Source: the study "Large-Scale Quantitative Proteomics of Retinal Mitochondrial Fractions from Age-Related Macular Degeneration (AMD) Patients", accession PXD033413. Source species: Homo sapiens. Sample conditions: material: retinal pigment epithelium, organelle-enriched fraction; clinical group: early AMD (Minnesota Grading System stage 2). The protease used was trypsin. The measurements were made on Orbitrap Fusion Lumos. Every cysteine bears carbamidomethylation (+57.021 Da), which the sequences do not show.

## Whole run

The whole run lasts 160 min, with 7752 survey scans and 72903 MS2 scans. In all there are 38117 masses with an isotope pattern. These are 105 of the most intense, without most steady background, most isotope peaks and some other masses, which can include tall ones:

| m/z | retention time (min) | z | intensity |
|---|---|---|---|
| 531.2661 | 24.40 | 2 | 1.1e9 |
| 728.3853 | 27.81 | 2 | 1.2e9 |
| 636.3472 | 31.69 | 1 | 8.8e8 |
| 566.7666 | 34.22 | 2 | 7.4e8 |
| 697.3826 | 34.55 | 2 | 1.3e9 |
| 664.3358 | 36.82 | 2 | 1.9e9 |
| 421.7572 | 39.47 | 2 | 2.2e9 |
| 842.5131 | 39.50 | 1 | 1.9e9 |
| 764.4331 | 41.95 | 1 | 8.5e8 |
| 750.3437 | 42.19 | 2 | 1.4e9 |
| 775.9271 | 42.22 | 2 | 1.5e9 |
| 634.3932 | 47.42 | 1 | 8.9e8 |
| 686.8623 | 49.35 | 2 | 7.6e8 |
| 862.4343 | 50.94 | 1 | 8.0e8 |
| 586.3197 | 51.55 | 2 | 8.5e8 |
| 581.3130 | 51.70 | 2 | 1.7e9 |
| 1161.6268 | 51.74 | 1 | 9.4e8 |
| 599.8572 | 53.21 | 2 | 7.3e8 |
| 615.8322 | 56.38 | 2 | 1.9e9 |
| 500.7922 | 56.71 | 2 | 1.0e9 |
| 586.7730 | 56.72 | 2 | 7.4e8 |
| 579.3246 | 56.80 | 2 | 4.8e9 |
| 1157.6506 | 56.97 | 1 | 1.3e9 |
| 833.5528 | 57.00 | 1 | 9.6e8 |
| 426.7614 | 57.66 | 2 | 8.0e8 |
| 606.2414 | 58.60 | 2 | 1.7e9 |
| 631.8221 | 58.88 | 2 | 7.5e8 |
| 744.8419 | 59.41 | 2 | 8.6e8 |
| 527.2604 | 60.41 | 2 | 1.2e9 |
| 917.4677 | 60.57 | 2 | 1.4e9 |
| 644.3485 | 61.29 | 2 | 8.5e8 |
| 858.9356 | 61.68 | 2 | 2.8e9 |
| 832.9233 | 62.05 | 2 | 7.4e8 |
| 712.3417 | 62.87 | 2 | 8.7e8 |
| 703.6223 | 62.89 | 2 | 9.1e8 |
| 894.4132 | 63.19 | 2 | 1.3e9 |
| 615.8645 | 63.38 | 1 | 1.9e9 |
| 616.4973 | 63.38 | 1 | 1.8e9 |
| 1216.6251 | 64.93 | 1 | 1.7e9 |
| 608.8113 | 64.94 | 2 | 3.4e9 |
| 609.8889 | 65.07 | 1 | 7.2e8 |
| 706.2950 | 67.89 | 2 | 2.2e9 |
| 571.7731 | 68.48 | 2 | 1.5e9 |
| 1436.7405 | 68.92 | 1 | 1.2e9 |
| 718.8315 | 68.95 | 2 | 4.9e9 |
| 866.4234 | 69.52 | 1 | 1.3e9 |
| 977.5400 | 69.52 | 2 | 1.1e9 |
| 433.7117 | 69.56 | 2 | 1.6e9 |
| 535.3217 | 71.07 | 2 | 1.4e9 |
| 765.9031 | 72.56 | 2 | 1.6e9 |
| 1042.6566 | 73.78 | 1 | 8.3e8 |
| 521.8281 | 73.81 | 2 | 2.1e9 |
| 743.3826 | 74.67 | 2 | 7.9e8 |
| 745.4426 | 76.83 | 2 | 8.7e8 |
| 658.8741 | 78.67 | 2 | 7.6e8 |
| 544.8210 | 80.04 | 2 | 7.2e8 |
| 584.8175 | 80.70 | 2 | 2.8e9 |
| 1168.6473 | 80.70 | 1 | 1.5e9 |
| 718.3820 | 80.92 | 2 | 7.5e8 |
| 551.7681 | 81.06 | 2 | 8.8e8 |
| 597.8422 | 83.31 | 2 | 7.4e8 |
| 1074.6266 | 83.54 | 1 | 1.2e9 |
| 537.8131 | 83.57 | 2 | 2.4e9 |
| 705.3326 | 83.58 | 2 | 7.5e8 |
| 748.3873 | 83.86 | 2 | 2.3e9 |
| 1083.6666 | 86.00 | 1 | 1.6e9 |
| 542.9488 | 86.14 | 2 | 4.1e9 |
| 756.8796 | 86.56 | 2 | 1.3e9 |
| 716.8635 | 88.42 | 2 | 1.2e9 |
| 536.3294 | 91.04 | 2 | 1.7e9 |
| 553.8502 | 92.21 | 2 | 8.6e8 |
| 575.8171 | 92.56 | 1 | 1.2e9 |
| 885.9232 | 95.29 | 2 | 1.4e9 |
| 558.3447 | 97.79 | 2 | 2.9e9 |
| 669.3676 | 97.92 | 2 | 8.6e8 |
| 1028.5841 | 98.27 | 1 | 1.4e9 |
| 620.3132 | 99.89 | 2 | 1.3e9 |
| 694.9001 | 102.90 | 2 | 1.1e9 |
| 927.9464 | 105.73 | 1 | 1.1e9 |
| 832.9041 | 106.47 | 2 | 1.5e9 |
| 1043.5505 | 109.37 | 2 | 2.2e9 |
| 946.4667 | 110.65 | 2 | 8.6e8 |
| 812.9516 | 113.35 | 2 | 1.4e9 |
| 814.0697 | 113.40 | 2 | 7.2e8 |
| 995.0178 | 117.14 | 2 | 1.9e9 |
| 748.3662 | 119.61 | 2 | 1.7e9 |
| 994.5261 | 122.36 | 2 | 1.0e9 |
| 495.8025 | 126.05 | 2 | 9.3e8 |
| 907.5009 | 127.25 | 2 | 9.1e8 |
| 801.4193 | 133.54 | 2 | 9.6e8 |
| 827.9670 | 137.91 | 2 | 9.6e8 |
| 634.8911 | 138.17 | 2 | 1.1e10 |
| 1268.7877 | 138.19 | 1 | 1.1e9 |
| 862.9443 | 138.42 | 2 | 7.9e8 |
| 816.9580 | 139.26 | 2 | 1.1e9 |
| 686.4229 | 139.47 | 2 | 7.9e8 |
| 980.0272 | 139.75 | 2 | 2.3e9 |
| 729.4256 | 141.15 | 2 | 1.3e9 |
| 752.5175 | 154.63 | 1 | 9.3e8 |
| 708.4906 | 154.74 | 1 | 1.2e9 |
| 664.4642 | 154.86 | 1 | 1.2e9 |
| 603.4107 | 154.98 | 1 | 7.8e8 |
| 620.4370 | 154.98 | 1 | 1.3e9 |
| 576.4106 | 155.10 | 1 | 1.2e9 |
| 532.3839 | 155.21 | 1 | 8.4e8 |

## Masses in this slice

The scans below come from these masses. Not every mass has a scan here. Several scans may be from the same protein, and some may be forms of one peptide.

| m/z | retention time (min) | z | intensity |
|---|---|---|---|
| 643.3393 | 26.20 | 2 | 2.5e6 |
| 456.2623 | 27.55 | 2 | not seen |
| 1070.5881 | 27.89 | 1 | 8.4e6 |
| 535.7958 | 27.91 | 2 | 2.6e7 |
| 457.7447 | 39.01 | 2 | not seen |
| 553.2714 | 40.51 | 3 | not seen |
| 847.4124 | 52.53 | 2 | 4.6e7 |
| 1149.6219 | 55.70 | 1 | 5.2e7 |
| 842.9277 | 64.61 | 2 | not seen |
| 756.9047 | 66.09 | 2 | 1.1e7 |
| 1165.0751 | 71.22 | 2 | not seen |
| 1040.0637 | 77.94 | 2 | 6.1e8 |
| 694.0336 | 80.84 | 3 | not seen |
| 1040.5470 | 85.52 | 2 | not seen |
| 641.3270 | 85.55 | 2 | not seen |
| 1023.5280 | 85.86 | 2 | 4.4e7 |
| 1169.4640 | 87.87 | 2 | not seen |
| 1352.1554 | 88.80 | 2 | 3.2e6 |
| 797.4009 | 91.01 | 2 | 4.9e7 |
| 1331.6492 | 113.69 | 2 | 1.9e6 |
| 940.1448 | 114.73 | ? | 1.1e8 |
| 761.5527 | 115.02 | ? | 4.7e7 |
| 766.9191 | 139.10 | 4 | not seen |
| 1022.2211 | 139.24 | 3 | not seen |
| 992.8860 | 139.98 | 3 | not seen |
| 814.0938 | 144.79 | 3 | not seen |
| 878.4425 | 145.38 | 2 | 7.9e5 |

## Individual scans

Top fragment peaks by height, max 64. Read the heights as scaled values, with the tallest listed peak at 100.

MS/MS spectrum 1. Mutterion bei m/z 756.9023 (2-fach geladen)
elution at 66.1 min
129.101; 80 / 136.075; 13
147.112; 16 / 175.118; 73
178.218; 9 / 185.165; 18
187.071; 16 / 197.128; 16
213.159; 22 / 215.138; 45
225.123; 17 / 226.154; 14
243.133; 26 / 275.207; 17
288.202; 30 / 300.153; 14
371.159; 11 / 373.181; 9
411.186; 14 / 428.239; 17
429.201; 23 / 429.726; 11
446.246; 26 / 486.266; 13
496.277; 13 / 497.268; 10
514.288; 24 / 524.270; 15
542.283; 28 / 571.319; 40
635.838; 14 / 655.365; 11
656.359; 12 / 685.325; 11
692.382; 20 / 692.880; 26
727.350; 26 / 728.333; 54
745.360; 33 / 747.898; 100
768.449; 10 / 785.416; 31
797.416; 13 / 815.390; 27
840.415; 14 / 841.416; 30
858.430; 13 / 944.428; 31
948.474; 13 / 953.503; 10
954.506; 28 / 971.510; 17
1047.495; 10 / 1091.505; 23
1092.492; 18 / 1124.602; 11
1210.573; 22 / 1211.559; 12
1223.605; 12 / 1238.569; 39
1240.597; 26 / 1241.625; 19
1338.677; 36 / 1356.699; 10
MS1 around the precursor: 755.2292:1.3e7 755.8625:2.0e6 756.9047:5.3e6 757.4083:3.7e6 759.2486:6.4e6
Annotated peaks: 175.118 y1; 187.071 internal-EG; 215.138 a2; 225.123 b2-H2O; 243.133 b2; 300.153 internal-LEG; 373.181 y6^2; 411.186 b4-H2O; 428.239 y3-H2O; 429.201 b4; 429.726 y7^2; 446.246 y3; 486.266 y8^2; 514.288 a5; 524.270 b5-H2O; 542.283 b5; 571.319 y10^2; 635.838 y11^2; 655.365 b6; 692.382 y12^2; 692.880 y12^2 M+1; 727.350 y6-H2O; 728.333 y6-NH3; 745.360 y6; 747.898 prec-H2O^2; 768.449 b7; 841.416 y7-NH3; 858.430 y7; 953.503 y8-H2O; 954.506 y8-NH3; 971.510 y8; 1124.602 y10-NH3; 1338.677 b12
Possible sequences:
1) ELEGILLPSDRDR	99%

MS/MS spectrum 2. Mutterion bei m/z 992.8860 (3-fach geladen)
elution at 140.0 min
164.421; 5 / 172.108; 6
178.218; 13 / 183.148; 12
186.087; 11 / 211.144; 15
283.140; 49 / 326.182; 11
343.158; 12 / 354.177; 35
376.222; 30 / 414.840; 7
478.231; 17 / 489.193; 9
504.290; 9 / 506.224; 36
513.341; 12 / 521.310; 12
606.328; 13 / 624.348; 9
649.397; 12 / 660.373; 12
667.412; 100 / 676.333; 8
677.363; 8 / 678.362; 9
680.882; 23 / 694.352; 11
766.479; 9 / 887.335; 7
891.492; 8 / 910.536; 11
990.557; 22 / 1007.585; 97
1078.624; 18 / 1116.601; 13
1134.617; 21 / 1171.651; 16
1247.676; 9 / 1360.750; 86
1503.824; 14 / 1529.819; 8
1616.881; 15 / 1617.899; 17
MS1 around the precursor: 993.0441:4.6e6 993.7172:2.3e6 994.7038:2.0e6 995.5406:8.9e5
Annotated peaks: 183.148 internal-IP-CO; 186.087 internal-GQ; 211.144 internal-IP; 283.140 internal-PGQ; 354.177 internal-PGQA; 504.290 y11^2; 513.341 y5; 521.310 internal-PGPGLV; 606.328 b7; 667.412 y7; 677.363 b8; 680.882 y15^2; 766.479 y8; 891.492 b10; 910.536 y10; 990.557 b11; 1007.585 y11; 1078.624 y12; 1116.601 b13-H2O; 1134.617 b13; 1247.676 b14; 1360.750 y15; 1503.824 b18; 1616.881 b19; 1617.899 b19 M+1
Possible sequences:
1) GPPPSGIATLVSGIAGGAIPGQAPGSVPGPGLVK	90%

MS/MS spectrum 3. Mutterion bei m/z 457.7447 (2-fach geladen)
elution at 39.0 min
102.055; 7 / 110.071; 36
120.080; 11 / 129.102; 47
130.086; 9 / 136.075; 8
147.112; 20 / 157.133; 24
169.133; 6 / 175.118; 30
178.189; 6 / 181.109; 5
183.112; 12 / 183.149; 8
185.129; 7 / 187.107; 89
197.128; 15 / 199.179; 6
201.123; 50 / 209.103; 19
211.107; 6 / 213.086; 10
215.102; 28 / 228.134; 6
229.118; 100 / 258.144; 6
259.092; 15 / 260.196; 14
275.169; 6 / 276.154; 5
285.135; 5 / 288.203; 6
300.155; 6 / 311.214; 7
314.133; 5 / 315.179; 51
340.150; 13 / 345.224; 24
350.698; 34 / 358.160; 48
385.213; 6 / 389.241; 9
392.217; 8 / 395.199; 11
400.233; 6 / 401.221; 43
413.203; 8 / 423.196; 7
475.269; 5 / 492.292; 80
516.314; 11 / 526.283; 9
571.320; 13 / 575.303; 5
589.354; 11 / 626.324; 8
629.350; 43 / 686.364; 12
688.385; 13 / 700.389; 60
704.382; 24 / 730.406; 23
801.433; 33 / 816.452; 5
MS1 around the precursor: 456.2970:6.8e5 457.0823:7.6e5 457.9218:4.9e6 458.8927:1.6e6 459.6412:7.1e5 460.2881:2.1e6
Annotated peaks: 110.071 Imm-H; 120.080 Imm-F; 175.118 y1; 181.109 internal-AH-CO; 187.107 a2; 209.103 internal-AH; 215.102 b2; 258.144 a3; 285.135 internal-HF; 288.203 y2; 315.179 y5^2; 345.224 y3; 350.698 y6^2; 400.233 y7^2; 423.196 b4; 475.269 y4-NH3; 492.292 y4; 629.350 y5; 700.389 y6
Possible sequences:
1) DVAHFGIR	99%

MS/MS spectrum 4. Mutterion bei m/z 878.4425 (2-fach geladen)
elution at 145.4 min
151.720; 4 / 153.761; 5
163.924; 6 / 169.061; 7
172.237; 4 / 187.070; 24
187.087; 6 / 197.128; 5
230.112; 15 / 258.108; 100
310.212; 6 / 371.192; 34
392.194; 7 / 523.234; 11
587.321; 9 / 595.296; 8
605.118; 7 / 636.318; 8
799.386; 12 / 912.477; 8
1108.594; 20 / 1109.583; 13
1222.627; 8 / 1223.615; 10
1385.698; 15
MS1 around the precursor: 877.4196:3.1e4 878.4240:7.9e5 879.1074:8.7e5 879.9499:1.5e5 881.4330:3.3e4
Annotated peaks: 169.061 b2-H2O; 187.070 b2; 197.128 internal-PV; 230.112 a3; 258.108 b3; 310.212 internal-PVI; 371.192 b4; 392.194 y3; 523.234 y4; 636.318 y5; 799.386 y6; 912.477 y7; 1108.594 y9; 1222.627 y10; 1385.698 y11
Possible sequences:
1) (fo)-SAAIYNPVIYIMMNK	70%
2) S(fo)AAIYNPVIYIMMNK	15%

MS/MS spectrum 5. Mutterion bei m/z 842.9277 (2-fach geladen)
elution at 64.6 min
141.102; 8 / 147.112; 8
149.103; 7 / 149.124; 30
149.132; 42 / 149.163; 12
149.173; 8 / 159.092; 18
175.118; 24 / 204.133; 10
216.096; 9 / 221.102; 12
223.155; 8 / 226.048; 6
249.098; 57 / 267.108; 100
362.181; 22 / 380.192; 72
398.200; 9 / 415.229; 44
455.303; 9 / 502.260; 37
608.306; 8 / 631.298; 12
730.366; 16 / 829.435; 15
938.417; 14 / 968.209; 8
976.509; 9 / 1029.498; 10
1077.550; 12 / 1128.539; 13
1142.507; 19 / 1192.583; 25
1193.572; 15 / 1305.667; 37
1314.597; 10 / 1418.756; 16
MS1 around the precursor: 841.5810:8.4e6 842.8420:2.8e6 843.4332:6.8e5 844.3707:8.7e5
Annotated peaks: 147.112 y1; 204.133 y2; 249.098 b2-H2O; 267.108 b2; 362.181 b3-H2O; 380.192 b3; 398.200 y4-NH3; 415.229 y4; 502.260 y5; 608.306 b5; 631.298 y6; 730.366 y7; 829.435 y8; 976.509 y9; 1077.550 y10; 1192.583 y11; 1305.667 y12; 1418.756 y13
Possible sequences:
1) EHIIDTFVVESPNGK	99%

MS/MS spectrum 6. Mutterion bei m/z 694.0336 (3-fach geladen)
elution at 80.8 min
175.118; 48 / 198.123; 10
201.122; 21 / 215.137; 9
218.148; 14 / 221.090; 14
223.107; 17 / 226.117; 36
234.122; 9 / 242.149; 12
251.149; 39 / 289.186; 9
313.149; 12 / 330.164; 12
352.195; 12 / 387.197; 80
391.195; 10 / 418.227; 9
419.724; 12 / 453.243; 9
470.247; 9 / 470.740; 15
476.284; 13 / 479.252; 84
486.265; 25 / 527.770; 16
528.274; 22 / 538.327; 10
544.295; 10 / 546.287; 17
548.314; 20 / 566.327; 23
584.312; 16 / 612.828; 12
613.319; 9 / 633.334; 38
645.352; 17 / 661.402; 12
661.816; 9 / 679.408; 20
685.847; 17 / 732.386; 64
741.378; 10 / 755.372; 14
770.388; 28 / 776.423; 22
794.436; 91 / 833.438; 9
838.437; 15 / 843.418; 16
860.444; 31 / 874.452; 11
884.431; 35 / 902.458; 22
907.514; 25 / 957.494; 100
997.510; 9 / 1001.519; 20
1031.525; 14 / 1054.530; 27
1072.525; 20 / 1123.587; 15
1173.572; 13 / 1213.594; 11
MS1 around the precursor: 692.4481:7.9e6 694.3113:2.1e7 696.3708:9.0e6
Annotated peaks: 198.123 internal-PQ-CO; 201.122 y2-NH3; 215.137 internal-TL; 218.148 y2; 226.117 internal-PQ; 251.149 b2; 289.186 y3; 313.149 internal-PQS; 330.164 internal-DIT; 352.195 b3; 418.227 y4; 453.243 b4; 470.247 y9-H2O^2; 470.740 y9-NH3^2; 479.252 y9^2; 546.287 y5; 548.314 b5-H2O; 566.327 b5; 645.352 y6; 661.402 b6-H2O; 679.408 b6; 732.386 y7; 776.423 b7-H2O; 794.436 b7; 843.418 y8-NH3; 860.444 y8; 907.514 b8; 957.494 y9; 1072.525 y10; 1123.587 b10; 1173.572 y11
Possible sequences:
1) LHTTLLDITDPQSVQQ(deam)AAK	90%
2) LHTTLLDITDPQSVQ(deam)QAAK	5%

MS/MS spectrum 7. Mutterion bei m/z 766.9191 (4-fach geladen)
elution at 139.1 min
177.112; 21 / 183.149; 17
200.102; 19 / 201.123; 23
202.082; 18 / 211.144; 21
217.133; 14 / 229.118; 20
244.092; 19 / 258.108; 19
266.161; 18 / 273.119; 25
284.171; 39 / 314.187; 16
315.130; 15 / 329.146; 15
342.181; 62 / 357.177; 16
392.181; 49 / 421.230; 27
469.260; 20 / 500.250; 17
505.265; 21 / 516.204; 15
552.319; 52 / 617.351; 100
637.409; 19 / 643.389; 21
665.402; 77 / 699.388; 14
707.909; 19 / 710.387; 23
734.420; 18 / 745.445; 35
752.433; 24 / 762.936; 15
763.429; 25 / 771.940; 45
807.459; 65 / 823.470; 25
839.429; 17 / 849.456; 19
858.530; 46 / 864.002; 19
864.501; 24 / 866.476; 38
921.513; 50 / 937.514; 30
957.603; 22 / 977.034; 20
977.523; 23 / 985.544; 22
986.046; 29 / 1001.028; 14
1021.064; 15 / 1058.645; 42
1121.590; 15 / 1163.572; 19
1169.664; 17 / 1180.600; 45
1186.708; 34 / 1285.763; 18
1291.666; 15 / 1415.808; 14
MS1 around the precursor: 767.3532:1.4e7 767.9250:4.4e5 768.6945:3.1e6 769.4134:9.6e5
Annotated peaks: 183.149 internal-PL-CO; 200.102 internal-AQ; 201.123 internal-IS; 202.082 internal-SN; 211.144 internal-PL; 229.118 internal-DL; 244.092 internal-QD; 258.108 internal-QE; 266.161 y2-H2O; 273.119 internal-SNA; 284.171 y2; 315.130 internal-AQD; 329.146 internal-AQE; 342.181 internal-PPF; 357.177 internal-QDL; 421.230 y3; 500.250 b5; 552.319 internal-PPFPL; 617.351 y5; 643.389 y11^2; 665.402 internal-PPFPLI; 707.909 y12^2; 710.387 b7; 745.445 y6; 762.936 y13-H2O^2; 763.429 y13-NH3^2; 771.940 y13^2; 807.459 y14^2; 823.470 b8; 858.530 y7; 864.002 y15^2; 864.501 y15^2 M+1; 921.513 y16^2; 957.603 y8; 977.034 y17-NH3^2; 985.544 y17^2; 986.046 y17^2 M+1; 1021.064 y18^2; 1058.645 y9; 1121.590 y20^2; 1186.708 y10; 1285.763 y11
Possible sequences:
1) ASPPFPLISNAQDLAQEVQTVLKPVHHK	99%

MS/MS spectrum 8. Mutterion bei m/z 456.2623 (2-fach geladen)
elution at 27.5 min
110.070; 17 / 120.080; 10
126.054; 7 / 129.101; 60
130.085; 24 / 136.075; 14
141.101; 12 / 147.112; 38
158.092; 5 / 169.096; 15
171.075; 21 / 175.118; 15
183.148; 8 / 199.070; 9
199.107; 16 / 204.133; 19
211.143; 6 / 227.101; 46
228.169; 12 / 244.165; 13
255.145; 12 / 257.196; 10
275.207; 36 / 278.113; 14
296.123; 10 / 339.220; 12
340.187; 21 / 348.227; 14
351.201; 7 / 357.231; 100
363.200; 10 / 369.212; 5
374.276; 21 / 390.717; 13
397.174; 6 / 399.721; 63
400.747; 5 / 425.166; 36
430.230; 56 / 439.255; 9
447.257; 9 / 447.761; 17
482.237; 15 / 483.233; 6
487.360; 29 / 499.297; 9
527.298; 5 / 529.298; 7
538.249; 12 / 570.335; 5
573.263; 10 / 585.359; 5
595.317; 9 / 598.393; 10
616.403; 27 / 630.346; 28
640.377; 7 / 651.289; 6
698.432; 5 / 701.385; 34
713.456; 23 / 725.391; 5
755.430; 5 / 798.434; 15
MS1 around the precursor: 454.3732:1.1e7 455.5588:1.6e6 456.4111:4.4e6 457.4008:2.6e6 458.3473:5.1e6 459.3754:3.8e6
Annotated peaks: 129.101 y1-H2O; 130.085 y1-NH3; 147.112 y1; 171.075 a2; 199.070 b2; 257.196 y2-H2O; 275.207 y2; 278.113 b3-H2O; 296.123 b3; 340.187 internal-PEL; 348.227 y6-H2O^2; 357.231 y6^2; 374.276 y3; 397.174 a4; 400.747 y7^2; 425.166 b4; 439.255 internal-PELV; 447.257 prec-H2O^2; 487.360 y4; 538.249 b5; 598.393 y5-H2O; 616.403 y5; 713.456 y6
Possible sequences:
1) (pyro)-QSPELVKK	99%

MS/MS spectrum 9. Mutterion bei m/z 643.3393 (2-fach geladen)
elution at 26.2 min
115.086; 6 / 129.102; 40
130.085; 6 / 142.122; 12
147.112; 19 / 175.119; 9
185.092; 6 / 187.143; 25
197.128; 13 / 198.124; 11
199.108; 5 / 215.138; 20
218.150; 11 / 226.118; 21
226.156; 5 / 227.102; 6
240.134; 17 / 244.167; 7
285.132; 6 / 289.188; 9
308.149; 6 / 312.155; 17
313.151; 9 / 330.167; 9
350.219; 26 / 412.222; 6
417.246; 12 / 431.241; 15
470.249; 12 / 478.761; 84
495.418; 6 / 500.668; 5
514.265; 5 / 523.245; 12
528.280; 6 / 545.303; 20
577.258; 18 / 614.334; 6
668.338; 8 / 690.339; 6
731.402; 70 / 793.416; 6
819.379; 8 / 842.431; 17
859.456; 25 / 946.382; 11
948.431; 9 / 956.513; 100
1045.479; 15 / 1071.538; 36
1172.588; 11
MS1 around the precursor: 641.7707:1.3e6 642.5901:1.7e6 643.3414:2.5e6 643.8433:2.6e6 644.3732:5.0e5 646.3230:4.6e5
Annotated peaks: 129.102 y1-H2O; 130.085 y1-NH3; 147.112 y1; 187.143 a2; 197.128 b2-H2O; 198.124 internal-PQ-CO; 215.138 b2; 218.150 y2; 226.118 internal-PQ; 289.188 y3; 312.155 b3-H2O; 313.151 internal-PQS; 330.167 b3; 417.246 y4; 470.249 y9-NH3^2; 478.761 y9^2; 528.280 y5-NH3; 545.303 y5; 668.338 internal-PQSVQQ; 731.402 y7; 842.431 y8-NH3; 859.456 y8; 956.513 y9; 1071.538 y10; 1172.588 y11
Possible sequences:
1) ITDPQSVQQAAK	99%

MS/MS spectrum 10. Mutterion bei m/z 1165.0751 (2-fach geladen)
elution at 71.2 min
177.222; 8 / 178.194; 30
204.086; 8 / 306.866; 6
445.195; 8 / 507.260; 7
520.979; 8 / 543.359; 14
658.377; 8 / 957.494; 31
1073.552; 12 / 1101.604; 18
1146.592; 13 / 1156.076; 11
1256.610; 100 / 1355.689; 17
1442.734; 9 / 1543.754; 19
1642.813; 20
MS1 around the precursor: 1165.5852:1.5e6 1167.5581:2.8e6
Annotated peaks: 543.359 y5; 658.377 y6; 957.494 y9; 1073.552 b11; 1156.076 prec-H2O^2; 1256.610 y12; 1355.689 y13; 1442.734 y14; 1543.754 y15; 1642.813 y16
Possible sequences:
1) EDKGTGVVTSVPSDSPDDIAALR	90%

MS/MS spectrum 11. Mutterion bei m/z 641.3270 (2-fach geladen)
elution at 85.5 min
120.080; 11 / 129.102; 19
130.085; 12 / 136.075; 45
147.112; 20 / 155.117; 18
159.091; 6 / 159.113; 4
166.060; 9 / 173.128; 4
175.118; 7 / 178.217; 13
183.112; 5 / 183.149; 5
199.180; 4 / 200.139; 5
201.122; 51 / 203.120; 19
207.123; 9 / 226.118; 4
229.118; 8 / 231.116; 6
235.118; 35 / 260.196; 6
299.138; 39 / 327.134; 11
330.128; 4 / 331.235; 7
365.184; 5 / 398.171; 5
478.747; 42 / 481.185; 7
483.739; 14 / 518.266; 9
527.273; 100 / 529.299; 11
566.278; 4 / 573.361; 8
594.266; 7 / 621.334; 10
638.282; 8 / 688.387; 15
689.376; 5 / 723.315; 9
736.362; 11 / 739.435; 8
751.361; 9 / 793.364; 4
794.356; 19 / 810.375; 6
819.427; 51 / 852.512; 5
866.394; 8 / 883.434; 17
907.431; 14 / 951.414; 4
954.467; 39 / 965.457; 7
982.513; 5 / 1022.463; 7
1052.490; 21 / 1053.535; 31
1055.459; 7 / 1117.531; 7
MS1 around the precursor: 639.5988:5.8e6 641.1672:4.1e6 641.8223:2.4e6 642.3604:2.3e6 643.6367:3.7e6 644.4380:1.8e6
Annotated peaks: 129.102 y1-H2O; 130.085 y1-NH3; 147.112 y1; 201.122 a2; 207.123 internal-PH-CO; 229.118 b2; 235.118 internal-PH; 260.196 y2; 331.235 y3; 478.747 y8^2; 481.185 internal-PHMD; 518.266 y9-H2O^2; 527.273 y9^2; 566.278 a5; 573.361 y5; 594.266 b5; 688.387 y6; 723.315 internal-PHMDIE; 819.427 y7; 951.414 b8; 1022.463 b9; 1053.535 y9; 1117.531 b10-H2O
Possible sequences:
1) DIPHMDIEALK	99%

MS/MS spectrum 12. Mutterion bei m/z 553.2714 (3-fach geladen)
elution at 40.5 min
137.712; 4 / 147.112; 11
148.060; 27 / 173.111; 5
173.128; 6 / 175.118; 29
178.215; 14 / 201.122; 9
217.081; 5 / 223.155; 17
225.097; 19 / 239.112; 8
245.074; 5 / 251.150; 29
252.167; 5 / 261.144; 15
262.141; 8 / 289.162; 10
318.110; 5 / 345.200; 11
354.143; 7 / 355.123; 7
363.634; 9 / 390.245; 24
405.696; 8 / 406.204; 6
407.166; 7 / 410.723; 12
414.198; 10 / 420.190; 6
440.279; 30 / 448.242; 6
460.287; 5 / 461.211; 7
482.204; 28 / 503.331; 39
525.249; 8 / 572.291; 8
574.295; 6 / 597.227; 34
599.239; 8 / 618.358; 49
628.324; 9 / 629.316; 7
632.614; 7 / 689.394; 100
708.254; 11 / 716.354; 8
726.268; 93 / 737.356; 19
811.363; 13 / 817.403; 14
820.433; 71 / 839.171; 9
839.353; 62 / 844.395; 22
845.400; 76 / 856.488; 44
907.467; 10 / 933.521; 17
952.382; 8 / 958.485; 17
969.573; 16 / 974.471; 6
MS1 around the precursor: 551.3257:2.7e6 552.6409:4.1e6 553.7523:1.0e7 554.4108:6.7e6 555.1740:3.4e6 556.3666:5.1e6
Annotated peaks: 175.118 y1; 225.097 b2; 252.167 y4^2; 318.110 internal-MAD; 345.200 y6^2; 354.143 b3; 390.245 y3; 410.723 y7^2; 482.204 b4; 503.331 y4; 618.358 y5; 689.394 y6; 708.254 b6-NH3; 820.433 y7; 933.521 y8; 952.382 b8-NH3
Possible sequences:
1) HSEQNELMADISKR	99%

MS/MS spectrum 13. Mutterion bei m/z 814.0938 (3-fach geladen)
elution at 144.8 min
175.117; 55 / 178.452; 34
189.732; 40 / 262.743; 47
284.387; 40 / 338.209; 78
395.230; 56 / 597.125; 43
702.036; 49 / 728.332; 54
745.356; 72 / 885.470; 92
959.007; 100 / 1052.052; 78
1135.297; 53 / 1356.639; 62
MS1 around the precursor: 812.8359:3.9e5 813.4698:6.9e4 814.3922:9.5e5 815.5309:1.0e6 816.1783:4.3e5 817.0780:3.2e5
Annotated peaks: 175.117 y1; 338.209 b3; 395.230 b4; 728.332 y6-NH3; 745.356 y6; 885.470 y15^2; 959.007 y16^2; 1052.052 y18^2
Possible sequences:
1) (pyro)-QLLGEFEKELEGILLPSDRDR	90%

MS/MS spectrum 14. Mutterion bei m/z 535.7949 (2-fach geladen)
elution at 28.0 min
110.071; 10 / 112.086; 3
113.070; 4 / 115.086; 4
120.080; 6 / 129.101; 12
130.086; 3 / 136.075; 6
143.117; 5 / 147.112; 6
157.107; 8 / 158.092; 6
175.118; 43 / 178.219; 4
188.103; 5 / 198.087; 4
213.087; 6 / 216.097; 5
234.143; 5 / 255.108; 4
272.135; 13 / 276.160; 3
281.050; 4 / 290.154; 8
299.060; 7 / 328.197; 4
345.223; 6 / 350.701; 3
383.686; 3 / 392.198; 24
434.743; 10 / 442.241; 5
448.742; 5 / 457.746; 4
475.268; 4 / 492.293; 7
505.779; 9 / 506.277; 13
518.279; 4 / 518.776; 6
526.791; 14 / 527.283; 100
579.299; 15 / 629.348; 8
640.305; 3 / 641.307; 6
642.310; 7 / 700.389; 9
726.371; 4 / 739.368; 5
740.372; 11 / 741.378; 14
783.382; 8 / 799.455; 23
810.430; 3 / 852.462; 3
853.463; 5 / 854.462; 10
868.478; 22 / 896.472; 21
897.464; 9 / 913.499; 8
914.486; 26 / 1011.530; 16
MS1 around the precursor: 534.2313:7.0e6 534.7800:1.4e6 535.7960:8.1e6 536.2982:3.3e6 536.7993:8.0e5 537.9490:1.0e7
Against scan 3, the neutral mass is about 156.10 Da heavier. Recurring here: scan 3's y1, y3, y4, y5, y6 and y6^2. Shifted by that mass: that scan's b4 to 579.299 (b5 here).
Annotated peaks: 110.071 Imm-H; 112.086 Imm-R-NH3; 120.080 Imm-F; 157.107 y1-H2O; 158.092 y1-NH3; 175.118 y1; 255.108 b2-NH3; 272.135 b2; 290.154 b5^2; 328.197 y3-NH3; 345.223 y3; 350.701 y6^2; 383.686 b7-NH3^2; 392.198 b7^2; 442.241 b4; 448.742 b8^2; 457.746 y8^2; 475.268 y4-NH3; 492.293 y4; 526.791 prec-H2O^2; 527.283 prec-NH3^2; 579.299 b5; 629.348 y5; 700.389 y6; 726.371 b6; 783.382 b7; 799.455 y7; 868.478 a8; 896.472 b8; 897.464 y8-NH3; 914.486 y8
Possible sequences:
1) RDVAHFGIR	99%

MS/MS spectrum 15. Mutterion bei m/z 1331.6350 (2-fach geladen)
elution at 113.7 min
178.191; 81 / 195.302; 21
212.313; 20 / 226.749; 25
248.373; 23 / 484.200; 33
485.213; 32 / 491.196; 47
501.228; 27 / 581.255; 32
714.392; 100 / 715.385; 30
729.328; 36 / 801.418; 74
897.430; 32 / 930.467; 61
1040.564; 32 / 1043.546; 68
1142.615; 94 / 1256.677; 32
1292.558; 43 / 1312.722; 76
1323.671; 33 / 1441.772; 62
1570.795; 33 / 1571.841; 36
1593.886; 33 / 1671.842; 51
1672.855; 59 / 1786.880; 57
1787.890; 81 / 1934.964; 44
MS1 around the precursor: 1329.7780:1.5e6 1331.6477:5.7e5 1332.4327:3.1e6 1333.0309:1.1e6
Annotated peaks: 484.200 b5-NH3; 485.213 internal-SPHY; 491.196 internal-PMFD; 501.228 b5; 581.255 b6-NH3; 714.392 y6; 729.328 b7; 801.418 y7; 930.467 y8; 1043.546 y9; 1142.615 y10; 1312.722 y12; 1441.772 y13; 1570.795 y14; 1671.842 y15; 1672.855 y15 M+1; 1786.880 y16; 1787.890 y16 M+1
Possible sequences:
1) TGIDNPMFDTEEGIVLESPHYAVK	99%

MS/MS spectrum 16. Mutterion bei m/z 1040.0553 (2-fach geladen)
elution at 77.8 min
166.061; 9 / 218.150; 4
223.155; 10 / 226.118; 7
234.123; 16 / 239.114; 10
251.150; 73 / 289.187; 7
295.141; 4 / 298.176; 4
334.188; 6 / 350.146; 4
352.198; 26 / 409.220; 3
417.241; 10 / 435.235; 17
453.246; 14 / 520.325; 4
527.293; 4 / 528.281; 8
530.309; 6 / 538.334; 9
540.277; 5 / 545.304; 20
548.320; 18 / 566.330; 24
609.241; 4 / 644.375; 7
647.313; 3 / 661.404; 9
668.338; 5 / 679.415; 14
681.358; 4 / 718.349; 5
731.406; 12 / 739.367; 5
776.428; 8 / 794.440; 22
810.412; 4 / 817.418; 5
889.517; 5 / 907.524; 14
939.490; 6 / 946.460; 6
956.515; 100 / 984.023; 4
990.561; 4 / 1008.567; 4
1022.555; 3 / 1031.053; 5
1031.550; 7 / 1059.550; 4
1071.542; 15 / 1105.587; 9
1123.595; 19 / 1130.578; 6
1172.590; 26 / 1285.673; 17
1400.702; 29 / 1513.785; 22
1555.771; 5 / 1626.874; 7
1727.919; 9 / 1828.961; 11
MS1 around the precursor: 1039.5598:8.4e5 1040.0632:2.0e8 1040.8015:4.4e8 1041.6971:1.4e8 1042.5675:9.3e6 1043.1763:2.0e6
Against scan 6, the neutral mass is about 0.98 Da lighter. Shared peaks include that scan's b4, b5, b6, b7, b8, b10, y2 and y3. Shifted by that mass: scan 6's y4 to 417.241, y5 to 545.304, y6 to 644.375, y7 to 731.406, y9 to 956.515.
Annotated peaks: 218.150 y2; 223.155 a2; 226.118 internal-PQ; 239.114 internal-HT; 251.150 b2; 289.187 y3; 334.188 b3-H2O; 352.198 b3; 417.241 y4; 435.235 b4-H2O; 453.246 b4; 528.281 y5-NH3; 538.334 a5; 540.277 internal-PQSVQ; 545.304 y5; 548.320 b5-H2O; 566.330 b5; 644.375 y6; 661.404 b6-H2O; 668.338 internal-PQSVQQ; 679.415 b6; 731.406 y7; 776.428 b7-H2O; 794.440 b7; 889.517 b8-H2O; 907.524 b8; 939.490 y9-NH3; 956.515 y9; 990.561 b9-H2O; 1008.567 b9; 1031.053 prec-H2O^2; 1031.550 prec-NH3^2; 1071.542 y10; 1105.587 b10-H2O; 1123.595 b10; 1172.590 y11; 1285.673 y12; 1400.702 y13; 1513.785 y14; 1626.874 y15; 1727.919 y16; 1828.961 y17
Possible sequences:
1) LHTTLLDITDPQSVQQAAK	99%

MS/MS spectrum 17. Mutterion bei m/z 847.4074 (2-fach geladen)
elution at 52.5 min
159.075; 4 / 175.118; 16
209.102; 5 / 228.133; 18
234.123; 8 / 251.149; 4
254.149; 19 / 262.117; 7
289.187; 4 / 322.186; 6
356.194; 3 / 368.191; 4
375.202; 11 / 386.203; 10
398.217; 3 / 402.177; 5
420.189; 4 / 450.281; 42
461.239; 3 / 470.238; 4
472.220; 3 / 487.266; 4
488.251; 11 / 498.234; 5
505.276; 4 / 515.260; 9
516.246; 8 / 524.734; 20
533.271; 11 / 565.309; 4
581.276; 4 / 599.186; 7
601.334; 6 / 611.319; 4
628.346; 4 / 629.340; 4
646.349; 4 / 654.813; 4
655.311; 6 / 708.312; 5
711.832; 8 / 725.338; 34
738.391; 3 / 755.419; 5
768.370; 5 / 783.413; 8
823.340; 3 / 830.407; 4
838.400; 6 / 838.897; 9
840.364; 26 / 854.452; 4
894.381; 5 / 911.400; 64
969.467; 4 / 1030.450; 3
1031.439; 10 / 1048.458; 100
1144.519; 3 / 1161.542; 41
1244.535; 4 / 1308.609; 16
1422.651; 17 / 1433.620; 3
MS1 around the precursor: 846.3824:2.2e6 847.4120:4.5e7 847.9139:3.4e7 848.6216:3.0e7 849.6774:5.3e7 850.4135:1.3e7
Annotated peaks: 159.075 b2; 175.118 y1; 209.102 internal-HA; 228.133 internal-IN; 234.123 internal-NF-CO; 251.149 internal-LH; 254.149 b3-H2O; 262.117 internal-NF; 322.186 y2; 368.191 b4-H2O; 375.202 internal-INF; 386.203 b4; 398.217 internal-FLH; 450.281 y3; 505.276 a5; 515.260 b5-H2O; 516.246 b5-NH3; 524.734 y8^2; 533.271 b5; 565.309 y4; 581.276 y9^2; 628.346 b6-H2O; 646.349 b6; 654.813 y10^2; 655.311 y10^2 M+1; 708.312 y5-NH3; 711.832 y11^2; 725.338 y5; 755.419 a7; 768.370 y12^2; 783.413 b7; 823.340 y6-NH3; 838.400 prec-H2O^2; 838.897 prec-NH3^2; 840.364 y6; 854.452 b8; 894.381 y7-NH3; 911.400 y7; 969.467 b9; 1030.450 y8-H2O; 1031.439 y8-NH3; 1048.458 y8; 1144.519 y9-NH3; 1161.542 y9; 1244.535 b11; 1308.609 y10; 1422.651 y11
Possible sequences:
1) GTINFLHADCDKFR	99%

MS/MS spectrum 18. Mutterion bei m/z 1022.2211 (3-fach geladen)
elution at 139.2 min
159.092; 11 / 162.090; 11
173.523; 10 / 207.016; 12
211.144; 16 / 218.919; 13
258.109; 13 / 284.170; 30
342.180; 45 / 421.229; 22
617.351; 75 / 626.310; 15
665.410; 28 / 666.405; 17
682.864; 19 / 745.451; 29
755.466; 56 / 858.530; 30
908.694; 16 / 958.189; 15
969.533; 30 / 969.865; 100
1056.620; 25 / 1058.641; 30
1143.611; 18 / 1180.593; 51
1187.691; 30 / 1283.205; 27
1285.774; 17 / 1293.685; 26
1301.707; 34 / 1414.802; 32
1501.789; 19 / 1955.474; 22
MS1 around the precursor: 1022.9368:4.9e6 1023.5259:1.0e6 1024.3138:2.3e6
The same neutral mass as scan 7, in a different charge state and at about the same time. The peaks in common include that scan's y2, y3, y5, y6, y7, y9 and y11.
Annotated peaks: 284.170 y2; 342.180 internal-PPF; 421.229 y3; 617.351 y5; 745.451 y6; 858.530 y7; 969.533 y26^3; 969.865 y26^3 M+1; 1058.641 y9; 1283.205 y23^2; 1285.774 y11; 1414.802 y12
Possible sequences:
1) ASPPFPLISNAQDLAQEVQTVLKPVHHK	90%

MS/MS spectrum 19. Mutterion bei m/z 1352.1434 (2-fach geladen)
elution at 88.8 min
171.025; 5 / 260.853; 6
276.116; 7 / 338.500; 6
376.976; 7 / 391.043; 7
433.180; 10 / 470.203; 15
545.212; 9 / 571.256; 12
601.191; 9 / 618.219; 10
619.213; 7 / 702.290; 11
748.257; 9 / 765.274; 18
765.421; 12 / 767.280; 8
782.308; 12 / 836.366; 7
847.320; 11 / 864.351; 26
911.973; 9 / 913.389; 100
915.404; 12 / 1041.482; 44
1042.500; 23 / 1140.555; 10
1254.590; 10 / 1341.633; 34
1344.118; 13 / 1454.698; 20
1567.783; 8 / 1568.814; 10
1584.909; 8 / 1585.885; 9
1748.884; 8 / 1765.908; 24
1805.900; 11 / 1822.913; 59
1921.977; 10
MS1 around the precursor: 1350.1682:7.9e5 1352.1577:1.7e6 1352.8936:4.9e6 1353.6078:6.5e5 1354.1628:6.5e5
Annotated peaks: 433.180 internal-NGNF; 470.203 y3; 571.256 y4; 618.219 b6-NH3; 702.290 y5; 765.274 b7-NH3; 767.280 internal-PNMTCY; 782.308 b7; 864.351 b8-NH3; 911.973 y16^2; 913.389 y7; 1041.482 y8; 1140.555 y9; 1254.590 y10; 1341.633 y11; 1454.698 y12; 1567.783 y13; 1748.884 y15-NH3; 1765.908 y15; 1805.900 y16-NH3; 1822.913 y16; 1921.977 y17
Possible sequences:
1) GYENGNFVGPTIISNVKPNMTCYK	99%

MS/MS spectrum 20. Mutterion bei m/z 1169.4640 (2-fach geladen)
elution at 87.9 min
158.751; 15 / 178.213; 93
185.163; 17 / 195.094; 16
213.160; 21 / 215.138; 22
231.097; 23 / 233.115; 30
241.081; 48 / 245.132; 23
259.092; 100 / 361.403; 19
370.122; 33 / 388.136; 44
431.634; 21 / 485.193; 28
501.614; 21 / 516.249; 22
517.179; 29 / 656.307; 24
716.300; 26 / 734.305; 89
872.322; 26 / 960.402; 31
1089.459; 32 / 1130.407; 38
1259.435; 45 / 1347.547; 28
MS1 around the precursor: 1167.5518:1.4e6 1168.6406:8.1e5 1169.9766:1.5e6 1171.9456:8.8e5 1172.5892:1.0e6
Annotated peaks: 233.115 y2; 245.132 b2; 388.136 internal-EEE; 485.193 internal-PEEE; 517.179 internal-EEEE; 716.300 b7-H2O; 734.305 b7; 960.402 b9; 1089.459 b10; 1347.547 b12
Possible sequences:
1) MLTESGDPEEEEEEEEELVD	90%

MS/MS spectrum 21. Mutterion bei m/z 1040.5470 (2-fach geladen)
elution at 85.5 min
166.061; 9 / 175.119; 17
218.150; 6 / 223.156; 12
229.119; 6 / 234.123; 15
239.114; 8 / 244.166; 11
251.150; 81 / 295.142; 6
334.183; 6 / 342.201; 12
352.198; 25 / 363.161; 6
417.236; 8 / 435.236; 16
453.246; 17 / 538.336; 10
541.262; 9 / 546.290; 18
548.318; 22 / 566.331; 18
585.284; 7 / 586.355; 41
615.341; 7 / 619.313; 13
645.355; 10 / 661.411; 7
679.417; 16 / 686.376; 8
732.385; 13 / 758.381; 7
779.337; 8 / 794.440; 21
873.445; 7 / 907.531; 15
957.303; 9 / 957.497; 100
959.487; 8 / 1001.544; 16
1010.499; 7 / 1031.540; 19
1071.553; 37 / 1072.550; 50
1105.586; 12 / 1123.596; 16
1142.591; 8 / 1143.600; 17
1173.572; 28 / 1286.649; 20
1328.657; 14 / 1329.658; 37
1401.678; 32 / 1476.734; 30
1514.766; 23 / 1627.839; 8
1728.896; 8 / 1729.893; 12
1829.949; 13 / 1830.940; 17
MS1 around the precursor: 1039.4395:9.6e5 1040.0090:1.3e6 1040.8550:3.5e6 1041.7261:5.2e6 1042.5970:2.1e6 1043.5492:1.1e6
The same neutral mass as scan 6, in a different charge state, but 5 min later. A modification may sit on another residue here, which would move the fragments between the two sites. The peaks in common include that scan's b8, b10, y2, y5, y6, y7, y9 and y11.
Annotated peaks: 218.150 y2; 223.156 a2; 229.119 internal-LD; 239.114 internal-HT; 251.150 b2; 334.183 b3-H2O; 342.201 internal-LLD; 352.198 b3; 435.236 b4-H2O; 453.246 b4; 538.336 a5; 541.262 internal-PQSVQ(deam); 546.290 y5; 548.318 b5-H2O; 566.331 b5; 645.355 y6; 661.411 b6-H2O; 679.417 b6; 732.385 y7; 794.440 b7; 907.531 b8; 957.497 y9; 1031.540 prec-H2O^2; 1105.586 b10-H2O; 1123.596 b10; 1173.572 y11; 1286.649 y12; 1401.678 y13; 1514.766 y14; 1627.839 y15; 1728.896 y16; 1729.893 y16 M+1; 1829.949 y17; 1830.940 y17 M+1
Possible sequences:
1) LHTTLLDITDPQSVQ(deam)QAAK	55%
2) LHTTLLDITDPQSVQQ(deam)AAK	40%

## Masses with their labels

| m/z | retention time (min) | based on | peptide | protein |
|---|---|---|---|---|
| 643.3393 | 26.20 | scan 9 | ITDPQSVQQAAK | RDH5 |
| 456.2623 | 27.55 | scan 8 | (pyro)-QSPELVKK | OS9 |
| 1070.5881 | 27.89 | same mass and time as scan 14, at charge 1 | RDVAHFGIR | RDH5 |
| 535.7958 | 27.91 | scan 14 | RDVAHFGIR | RDH5 |
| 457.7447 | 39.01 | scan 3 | DVAHFGIR | RDH5 |
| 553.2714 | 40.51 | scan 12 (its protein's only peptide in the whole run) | HSEQNELMADISKR | CTAGE1 (rests on one peptide) |
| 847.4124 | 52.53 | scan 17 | GTINFLHADCDKFR | ERP44 |
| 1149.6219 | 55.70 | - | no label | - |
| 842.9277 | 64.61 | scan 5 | EHIIDTFVVESPNGK | NMT2 |
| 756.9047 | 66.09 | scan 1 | ELEGILLPSDRDR | OS9 |
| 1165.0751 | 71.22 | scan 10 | EDKGTGVVTSVPSDSPDDIAALR | LARS1 |
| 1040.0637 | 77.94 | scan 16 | LHTTLLDITDPQSVQQAAK | RDH5 |
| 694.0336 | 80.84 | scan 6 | LHTTLLDITDPQSVQQ(deam)AAK (site uncertain) | RDH5 |
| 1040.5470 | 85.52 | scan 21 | LHTTLLDITDPQSVQ(deam)QAAK (site uncertain) | RDH5 |
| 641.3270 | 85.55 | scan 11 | DIPHMDIEALK | RPL10A |
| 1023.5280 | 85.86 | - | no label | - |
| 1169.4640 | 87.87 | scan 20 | MLTESGDPEEEEEEEEELVD | UQCRH (or a close relative) |
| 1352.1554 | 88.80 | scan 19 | GYENGNFVGPTIISNVKPNMTCYK | ALDH6A1 |
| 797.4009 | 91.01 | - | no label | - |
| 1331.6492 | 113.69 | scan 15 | TGIDNPMFDTEEGIVLESPHYAVK | PALS1 |
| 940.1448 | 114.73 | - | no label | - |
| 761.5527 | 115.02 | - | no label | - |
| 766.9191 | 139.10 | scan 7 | ASPPFPLISNAQDLAQEVQTVLKPVHHK | PALS1 |
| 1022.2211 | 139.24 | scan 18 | ASPPFPLISNAQDLAQEVQTVLKPVHHK | PALS1 |
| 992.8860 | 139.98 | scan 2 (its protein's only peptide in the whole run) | GPPPSGIATLVSGIAGGAIPGQAPGSVPGPGLVK | DCTN1 (rests on one peptide) |
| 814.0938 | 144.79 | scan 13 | (pyro)-QLLGEFEKELEGILLPSDRDR | OS9 |
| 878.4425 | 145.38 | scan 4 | (fo)-SAAIYNPVIYIMMNK (site uncertain) | RHO |

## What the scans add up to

- Scans 1, 8 and 13: 3 peptides of Protein OS-9 (OS9, Q13438). These scans cover residues 431-451 and 508-515 of its 667 residues.
- Scans 3, 6, 9, 14, 16 and 21: 4 peptides of Retinol dehydrogenase 5 (RDH5, Q92781). These scans cover residues 76-94 and 191-199 of its 318 residues.
- Scans 7, 15 and 18: 2 peptides of Protein PALS1 (PALS1, Q8N3R9). These scans cover residues 97-120 and 176-203 of its 675 residues.